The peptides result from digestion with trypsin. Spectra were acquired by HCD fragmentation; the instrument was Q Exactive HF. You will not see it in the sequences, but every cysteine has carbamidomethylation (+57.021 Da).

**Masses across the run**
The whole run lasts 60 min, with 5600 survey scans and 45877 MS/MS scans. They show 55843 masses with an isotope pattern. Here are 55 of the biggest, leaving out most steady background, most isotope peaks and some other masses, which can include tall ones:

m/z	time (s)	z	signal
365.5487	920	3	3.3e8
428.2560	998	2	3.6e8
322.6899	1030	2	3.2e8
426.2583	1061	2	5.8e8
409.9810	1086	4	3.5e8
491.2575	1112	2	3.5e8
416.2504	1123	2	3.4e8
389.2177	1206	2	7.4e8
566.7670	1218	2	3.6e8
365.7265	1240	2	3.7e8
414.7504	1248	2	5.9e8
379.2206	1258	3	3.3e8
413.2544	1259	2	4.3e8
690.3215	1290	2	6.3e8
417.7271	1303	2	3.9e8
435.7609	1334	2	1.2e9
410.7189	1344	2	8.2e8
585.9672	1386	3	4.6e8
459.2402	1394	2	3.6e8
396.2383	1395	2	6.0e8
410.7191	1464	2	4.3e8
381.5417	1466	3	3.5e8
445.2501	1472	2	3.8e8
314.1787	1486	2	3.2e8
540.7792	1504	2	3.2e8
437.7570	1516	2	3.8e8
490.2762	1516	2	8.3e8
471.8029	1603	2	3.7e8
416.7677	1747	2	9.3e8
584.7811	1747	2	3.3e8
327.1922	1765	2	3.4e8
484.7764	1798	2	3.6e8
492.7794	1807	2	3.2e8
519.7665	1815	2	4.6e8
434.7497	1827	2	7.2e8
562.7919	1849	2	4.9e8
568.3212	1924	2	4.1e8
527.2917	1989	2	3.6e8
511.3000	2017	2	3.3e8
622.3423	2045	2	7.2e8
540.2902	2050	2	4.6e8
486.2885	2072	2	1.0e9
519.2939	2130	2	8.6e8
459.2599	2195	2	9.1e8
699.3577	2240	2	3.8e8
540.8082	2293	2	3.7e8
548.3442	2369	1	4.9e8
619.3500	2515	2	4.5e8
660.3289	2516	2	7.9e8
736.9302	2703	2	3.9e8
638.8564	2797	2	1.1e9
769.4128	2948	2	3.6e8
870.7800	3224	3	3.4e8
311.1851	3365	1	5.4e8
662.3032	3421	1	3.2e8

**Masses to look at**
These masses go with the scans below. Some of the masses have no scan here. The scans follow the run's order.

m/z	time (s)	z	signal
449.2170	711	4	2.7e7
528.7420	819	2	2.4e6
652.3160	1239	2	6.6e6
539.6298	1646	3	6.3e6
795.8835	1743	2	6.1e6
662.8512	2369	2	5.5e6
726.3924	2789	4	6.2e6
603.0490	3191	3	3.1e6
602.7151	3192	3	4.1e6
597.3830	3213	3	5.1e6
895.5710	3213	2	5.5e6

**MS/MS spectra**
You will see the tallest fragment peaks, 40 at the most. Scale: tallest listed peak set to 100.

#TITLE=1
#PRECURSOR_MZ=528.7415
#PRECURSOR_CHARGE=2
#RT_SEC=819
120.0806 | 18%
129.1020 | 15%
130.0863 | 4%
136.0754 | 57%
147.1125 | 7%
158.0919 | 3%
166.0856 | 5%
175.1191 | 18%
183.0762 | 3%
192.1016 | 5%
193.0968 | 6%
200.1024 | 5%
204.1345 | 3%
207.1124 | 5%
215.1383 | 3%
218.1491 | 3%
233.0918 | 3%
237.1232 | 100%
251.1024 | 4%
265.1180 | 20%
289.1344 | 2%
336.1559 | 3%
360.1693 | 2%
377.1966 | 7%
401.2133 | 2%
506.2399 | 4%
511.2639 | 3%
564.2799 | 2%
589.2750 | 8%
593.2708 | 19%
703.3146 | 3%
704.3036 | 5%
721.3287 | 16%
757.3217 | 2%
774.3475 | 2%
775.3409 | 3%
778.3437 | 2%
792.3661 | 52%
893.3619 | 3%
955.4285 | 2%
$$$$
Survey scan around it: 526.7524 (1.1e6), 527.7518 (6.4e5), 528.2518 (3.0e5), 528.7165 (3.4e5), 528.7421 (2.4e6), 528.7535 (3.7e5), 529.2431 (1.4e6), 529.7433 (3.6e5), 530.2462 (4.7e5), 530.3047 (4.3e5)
Ions assigned: y1 +R (175.12), y3 +AM (377.20), y4 +E (506.24), y5 +S (593.27), y6 +Q (721.33), y7 +A (792.37), y8 +Y (955.43), b2 +TY (265.12), b3 +A (336.16), y1-NH3 (158.09), y2-NH3 (289.13), y3-NH3 (360.17), y6-H2O (703.31), y6-NH3 (704.30), y7-NH3 (775.34), a2 (237.12), int(AQ) (200.10), Imm-Y (136.08)
Potential peptides:
1. TYAQSEAMR [99%]

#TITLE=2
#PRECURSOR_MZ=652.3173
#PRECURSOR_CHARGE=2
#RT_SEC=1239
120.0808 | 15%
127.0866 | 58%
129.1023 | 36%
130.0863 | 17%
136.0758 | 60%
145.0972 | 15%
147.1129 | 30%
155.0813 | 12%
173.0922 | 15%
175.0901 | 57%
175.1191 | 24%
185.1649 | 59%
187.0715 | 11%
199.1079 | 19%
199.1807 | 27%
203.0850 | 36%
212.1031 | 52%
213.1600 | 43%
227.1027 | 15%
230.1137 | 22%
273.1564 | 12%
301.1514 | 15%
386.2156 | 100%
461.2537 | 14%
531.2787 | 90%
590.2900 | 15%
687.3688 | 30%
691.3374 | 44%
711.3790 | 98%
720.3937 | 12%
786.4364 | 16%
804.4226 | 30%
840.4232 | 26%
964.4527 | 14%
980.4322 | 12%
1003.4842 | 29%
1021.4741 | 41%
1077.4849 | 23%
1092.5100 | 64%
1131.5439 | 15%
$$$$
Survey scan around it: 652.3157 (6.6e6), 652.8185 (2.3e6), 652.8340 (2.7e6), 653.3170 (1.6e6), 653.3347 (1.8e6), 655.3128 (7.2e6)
Ions assigned: y1 +K (147.11), y5 (531.28), y7 +GV (687.37), y8 +V (786.44), b2 +AM (203.09), y1-H2O (129.10), y1-NH3 (130.09), a2 (175.09)
Potential peptides:
1. AMADEVGVPTEGK [90%]

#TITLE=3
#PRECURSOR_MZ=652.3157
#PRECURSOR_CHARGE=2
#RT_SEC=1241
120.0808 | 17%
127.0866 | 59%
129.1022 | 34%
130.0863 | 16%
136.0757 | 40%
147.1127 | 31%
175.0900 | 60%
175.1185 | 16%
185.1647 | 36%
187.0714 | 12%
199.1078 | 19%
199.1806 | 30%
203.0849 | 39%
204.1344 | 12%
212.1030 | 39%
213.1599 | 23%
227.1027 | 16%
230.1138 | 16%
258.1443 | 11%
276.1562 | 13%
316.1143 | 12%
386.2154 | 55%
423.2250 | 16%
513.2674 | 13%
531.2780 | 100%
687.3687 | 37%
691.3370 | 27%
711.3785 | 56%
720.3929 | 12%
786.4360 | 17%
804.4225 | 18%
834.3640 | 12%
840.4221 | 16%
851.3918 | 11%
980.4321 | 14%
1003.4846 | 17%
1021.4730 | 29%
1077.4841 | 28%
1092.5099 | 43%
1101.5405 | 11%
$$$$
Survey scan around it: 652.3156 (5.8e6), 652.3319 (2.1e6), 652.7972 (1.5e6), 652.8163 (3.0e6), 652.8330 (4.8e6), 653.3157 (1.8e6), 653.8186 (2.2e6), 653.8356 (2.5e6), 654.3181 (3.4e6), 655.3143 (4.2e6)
Same precursor as scan 2 and at about the same time. Recurring here: scan 2's b2, y1, y5, y7 and y8.
Ions assigned: y1 +K (147.11), y2 +G (204.13), y5 +PTE (531.28), y7 +GV (687.37), y8 +V (786.44), y11 +ADE (1101.54), b2 +AM (203.08), y1-H2O (129.10), y1-NH3 (130.09), y5-H2O (513.27), a2 (175.09), int(ADE) (316.11)
Potential peptides:
1. AMADEVGVPTEGK [99%]

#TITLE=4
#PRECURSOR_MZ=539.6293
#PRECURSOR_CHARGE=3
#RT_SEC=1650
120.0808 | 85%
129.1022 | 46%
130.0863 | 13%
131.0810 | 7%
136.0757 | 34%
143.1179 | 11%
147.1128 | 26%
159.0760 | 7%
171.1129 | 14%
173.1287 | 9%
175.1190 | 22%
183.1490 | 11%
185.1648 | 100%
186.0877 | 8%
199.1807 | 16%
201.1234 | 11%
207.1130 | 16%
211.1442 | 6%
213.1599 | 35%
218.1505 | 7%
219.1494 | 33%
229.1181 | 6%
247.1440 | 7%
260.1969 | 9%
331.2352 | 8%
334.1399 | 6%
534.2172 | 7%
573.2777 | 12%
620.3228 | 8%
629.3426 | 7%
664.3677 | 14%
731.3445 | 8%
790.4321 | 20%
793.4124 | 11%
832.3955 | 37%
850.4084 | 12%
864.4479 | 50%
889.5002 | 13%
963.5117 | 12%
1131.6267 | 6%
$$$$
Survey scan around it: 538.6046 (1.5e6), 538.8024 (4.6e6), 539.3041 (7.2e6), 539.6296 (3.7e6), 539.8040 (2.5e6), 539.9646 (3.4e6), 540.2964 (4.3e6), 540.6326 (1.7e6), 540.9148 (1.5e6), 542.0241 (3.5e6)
Ions assigned: y1 +K (147.11), y5 (620.32), y7 +GL (790.43), y8 +V (889.50), y10 +EI (1131.63), b2 +LG (171.11), y1-H2O (129.10), y1-NH3 (130.09), a2 (143.12)
Potential peptides:
1. LGDTVEIVGLSEEKK [90%]

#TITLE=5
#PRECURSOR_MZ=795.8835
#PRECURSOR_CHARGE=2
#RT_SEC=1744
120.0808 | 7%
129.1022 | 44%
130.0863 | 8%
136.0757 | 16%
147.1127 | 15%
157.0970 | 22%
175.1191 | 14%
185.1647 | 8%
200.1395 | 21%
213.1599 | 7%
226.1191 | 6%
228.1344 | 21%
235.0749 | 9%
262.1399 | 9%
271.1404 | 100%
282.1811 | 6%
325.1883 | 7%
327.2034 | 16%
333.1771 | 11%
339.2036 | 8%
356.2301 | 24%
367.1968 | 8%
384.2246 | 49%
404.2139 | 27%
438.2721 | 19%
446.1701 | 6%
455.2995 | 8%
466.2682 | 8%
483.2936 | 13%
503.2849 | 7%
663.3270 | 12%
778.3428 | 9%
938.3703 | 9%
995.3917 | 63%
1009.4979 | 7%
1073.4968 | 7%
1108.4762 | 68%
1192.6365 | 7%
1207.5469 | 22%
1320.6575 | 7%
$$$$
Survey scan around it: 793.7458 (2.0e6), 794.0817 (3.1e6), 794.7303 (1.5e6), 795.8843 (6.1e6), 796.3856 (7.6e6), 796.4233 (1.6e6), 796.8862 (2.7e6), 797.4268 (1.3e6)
Ions assigned: y1 +K (147.11), y2 +D (262.14), y3 +A (333.18), y4 +A (404.21), y5 +V (503.28), y7 +DC (778.34), y8 +C (938.37), y9 +G (995.39), y10 +L (1108.48), y11 +V (1207.55), b2 +GV (157.10), b3 +N (271.14), b4 +L (384.22), b5 +V (483.29), y1-NH3 (130.09), b4-NH3 (367.20), b5-NH3 (466.27), a2 (129.10), a4 (356.23), a5 (455.30), int(LV-CO) (185.16), int(NL-CO) (200.14), int(LV) (213.16), int(NL) (228.13), int(VNL) (327.20), int(LGCD) (446.17)
Potential peptides:
1. GVNLVLGCDCVAADK [99%]

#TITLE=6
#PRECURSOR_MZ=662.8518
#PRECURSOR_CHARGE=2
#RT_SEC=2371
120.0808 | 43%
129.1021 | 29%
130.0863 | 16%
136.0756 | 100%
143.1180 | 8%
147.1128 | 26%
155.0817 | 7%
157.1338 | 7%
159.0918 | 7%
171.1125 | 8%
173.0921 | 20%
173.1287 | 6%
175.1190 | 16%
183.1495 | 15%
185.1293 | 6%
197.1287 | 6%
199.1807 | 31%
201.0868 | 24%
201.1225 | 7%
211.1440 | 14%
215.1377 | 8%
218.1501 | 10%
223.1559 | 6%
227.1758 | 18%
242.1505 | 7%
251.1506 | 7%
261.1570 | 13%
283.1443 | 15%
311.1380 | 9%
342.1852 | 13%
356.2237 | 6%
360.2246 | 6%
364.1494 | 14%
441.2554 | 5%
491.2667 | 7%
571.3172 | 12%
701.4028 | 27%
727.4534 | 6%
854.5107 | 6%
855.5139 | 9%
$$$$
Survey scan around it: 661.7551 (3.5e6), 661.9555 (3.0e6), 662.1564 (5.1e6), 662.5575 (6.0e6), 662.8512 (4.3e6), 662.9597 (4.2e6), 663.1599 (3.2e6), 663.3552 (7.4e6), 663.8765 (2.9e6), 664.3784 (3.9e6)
Ions assigned: y1 +K (147.11), y2 +N (261.16), y3 +V (360.22), y4 +M (491.27), y6 +PL (701.40), b2 +AE (201.09), b3 +Y (364.15), y1-H2O (129.10), y1-NH3 (130.09), a2 (173.09), int(IP-CO) (183.15), int(IP) (211.14), int(YF-CO) (283.14), int(YF) (311.14), int(PLM) (342.19), int(PLMV) (441.26), Imm-F (120.08), Imm-Y (136.08)
Potential peptides:
1. AEYFIPLMVNK [99%]

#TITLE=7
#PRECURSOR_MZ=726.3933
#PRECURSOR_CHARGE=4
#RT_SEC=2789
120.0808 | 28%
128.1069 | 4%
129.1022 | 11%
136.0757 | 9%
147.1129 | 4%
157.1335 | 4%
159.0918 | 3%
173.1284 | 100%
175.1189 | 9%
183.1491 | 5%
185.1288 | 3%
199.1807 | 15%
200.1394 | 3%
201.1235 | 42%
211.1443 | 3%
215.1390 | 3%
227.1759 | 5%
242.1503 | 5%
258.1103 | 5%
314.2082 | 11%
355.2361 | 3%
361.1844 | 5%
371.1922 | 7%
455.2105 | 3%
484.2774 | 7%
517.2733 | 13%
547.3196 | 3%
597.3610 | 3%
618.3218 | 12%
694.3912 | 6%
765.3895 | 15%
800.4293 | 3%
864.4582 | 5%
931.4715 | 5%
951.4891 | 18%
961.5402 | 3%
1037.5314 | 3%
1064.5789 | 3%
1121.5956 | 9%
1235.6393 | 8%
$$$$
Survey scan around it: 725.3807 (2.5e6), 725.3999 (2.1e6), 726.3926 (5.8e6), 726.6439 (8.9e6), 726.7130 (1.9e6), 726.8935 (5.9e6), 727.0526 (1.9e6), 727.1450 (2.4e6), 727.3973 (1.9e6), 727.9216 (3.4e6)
Ions assigned: none made
Potential peptides: unknown

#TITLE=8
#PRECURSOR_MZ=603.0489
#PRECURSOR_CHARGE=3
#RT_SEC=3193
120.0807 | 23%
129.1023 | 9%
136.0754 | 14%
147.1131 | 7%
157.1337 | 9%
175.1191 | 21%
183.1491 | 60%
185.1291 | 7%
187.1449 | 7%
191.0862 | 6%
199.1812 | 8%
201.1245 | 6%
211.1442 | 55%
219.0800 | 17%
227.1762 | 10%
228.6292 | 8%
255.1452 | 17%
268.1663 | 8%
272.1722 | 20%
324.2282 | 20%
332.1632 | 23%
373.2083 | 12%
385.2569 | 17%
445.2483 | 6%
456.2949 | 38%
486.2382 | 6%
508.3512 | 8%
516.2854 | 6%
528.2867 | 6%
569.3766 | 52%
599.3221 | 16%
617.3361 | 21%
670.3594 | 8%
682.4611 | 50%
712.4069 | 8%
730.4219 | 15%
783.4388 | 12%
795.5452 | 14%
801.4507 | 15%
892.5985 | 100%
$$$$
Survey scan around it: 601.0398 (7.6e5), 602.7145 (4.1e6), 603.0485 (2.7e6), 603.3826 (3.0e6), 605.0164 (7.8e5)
Ions assigned: y1 +R (175.12), y2 +P (272.17), y3 +L (385.26), y4 +A (456.29), y5 +L (569.38), y6 +L (682.46), y7 +L (795.55), y8 +P (892.60), b2 +M[Oxidation]A (219.08), b3 +L (332.16), b4 +L (445.25), b6 +TA (617.34), b7 +L (730.42), b8 +A (801.45), y2-NH3 (255.15), b3-CH4SO (268.17), b5-H2O (528.29), b6-H2O (599.32), b7-H2O (712.41), b8-H2O (783.44), a2 (191.09), int(AL-CO) (157.13), int(LP-CO) (183.15), int(AL) (185.13), int(LL-CO) (199.18), int(LP) (211.14), int(LL) (227.18), int(LPL) (324.23), int(PLLLA) (508.35)
Potential peptides:
1. M[Oxidation]ALLTALALPLLLALPR at M+1 [99%]

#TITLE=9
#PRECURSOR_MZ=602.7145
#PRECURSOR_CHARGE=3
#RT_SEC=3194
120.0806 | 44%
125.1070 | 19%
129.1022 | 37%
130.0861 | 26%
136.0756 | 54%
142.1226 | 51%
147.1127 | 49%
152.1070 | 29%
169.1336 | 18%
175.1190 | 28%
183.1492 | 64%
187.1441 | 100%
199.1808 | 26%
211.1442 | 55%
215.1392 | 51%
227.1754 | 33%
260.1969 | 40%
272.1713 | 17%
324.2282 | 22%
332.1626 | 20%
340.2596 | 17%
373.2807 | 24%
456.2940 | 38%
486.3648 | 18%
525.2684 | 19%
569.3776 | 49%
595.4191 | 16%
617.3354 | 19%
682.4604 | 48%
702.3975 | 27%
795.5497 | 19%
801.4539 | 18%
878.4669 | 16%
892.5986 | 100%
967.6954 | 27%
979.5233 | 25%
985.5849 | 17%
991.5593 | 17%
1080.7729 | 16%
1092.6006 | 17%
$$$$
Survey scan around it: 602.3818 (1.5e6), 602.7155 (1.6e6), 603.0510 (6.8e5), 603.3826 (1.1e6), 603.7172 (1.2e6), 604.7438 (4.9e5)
Ions assigned: y1 +R (175.12), y2 +P (272.17), y4 +AL (456.29), y5 +L (569.38), y6 +L (682.46), y7 +L (795.55), y8 +P (892.60), b3 +M[Oxidation]AL (332.16), b6 +LTA (617.34), b8 +LA (801.45), int(LPL) (324.23), int(LLL) (340.26)
Potential peptides:
1. M[Oxidation]ALLTALALPLLLALPR [99%]

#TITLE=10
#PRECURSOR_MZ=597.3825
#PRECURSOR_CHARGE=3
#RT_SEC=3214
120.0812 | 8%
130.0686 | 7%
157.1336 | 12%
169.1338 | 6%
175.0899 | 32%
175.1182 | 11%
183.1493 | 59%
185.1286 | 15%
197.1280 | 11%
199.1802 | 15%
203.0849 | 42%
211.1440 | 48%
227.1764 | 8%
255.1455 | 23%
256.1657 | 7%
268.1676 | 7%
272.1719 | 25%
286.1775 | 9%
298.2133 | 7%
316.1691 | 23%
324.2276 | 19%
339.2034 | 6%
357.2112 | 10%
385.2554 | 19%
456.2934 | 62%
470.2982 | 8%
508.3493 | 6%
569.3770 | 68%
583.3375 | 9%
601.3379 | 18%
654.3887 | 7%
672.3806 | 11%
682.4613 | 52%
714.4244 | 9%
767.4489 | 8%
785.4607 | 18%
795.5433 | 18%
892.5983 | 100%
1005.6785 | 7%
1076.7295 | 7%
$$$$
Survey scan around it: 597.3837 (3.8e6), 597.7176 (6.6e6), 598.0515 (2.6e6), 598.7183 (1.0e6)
Relative to scan 9, the neutral mass is about 16.00 Da lighter. The peaks in common include that scan's y1, y2, y4, y5, y6, y7 and y8. Shifted by that mass: scan 9's b3 to 316.17, b6 to 601.34, b8 to 785.46.
Ions assigned: y1 +R (175.12), y2 +P (272.17), y3 +L (385.26), y4 +A (456.29), y5 +L (569.38), y6 +L (682.46), y7 +L (795.54), y8 +P (892.60), y9 +L (1005.68), y10 +A (1076.73), b2 +MA (203.08), b3 +L (316.17), b6 +LTA (601.34), b7 +L (714.42), b8 +A (785.46), y2-NH3 (255.15), b8-H2O (767.45), a2 (175.09), int(AL-CO) (157.13), int(LP-CO) (183.15), int(AL) (185.13), int(LL-CO) (199.18), int(LP) (211.14), int(LL) (227.18), int(ALA) (256.17), int(LTA-H2O) (268.17), int(LTA) (286.18), int(ALL) (298.21), int(LPL) (324.23), int(TALA) (357.21), int(PLLLA) (508.35)
Potential peptides:
1. MALLTALALPLLLALPR [99%]

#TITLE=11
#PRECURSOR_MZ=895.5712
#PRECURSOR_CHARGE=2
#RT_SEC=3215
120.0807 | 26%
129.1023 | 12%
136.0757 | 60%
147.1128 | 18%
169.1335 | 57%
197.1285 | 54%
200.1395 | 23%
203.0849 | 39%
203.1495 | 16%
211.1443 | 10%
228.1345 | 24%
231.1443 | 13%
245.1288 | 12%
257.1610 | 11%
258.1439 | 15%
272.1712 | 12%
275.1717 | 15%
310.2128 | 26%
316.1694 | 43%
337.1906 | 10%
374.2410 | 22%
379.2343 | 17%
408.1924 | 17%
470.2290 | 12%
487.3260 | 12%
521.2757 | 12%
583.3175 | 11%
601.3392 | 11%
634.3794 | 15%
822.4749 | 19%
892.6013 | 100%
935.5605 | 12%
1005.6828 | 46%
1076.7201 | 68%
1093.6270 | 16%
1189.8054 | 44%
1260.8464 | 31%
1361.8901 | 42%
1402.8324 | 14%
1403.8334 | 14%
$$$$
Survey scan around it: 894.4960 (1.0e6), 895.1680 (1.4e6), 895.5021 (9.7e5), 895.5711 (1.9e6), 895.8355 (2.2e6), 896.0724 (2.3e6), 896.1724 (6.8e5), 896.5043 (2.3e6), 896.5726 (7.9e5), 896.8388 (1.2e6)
Same neutral mass as scan 10, in a different charge state and at about the same time. Shared peaks include scan 10's b2, b3, b6, y2, y8, y9 and y10.
Ions assigned: y2 +PR (272.17), y8 (892.60), y9 +L (1005.68), y10 +A (1076.72), y11 +L (1189.81), y12 +A (1260.85), y13 +T (1361.89), b2 +MA (203.08), b3 +L (316.17), b6 +LTA (601.34), int(LP) (211.14)
Potential peptides:
1. MALLTALALPLLLALPR [99%]

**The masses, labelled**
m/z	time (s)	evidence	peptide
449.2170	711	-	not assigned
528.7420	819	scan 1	TYAQSEAMR
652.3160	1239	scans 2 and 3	AMADEVGVPTEGK
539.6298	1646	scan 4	LGDTVEIVGLSEEKK
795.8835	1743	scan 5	GVNLVLGCDCVAADK
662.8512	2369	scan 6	AEYFIPLMVNK
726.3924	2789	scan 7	not assigned
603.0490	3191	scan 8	M[Oxidation]ALLTALALPLLLALPR at M+1
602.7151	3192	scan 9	M[Oxidation]ALLTALALPLLLALPR
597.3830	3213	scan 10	MALLTALALPLLLALPR
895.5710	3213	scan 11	MALLTALALPLLLALPR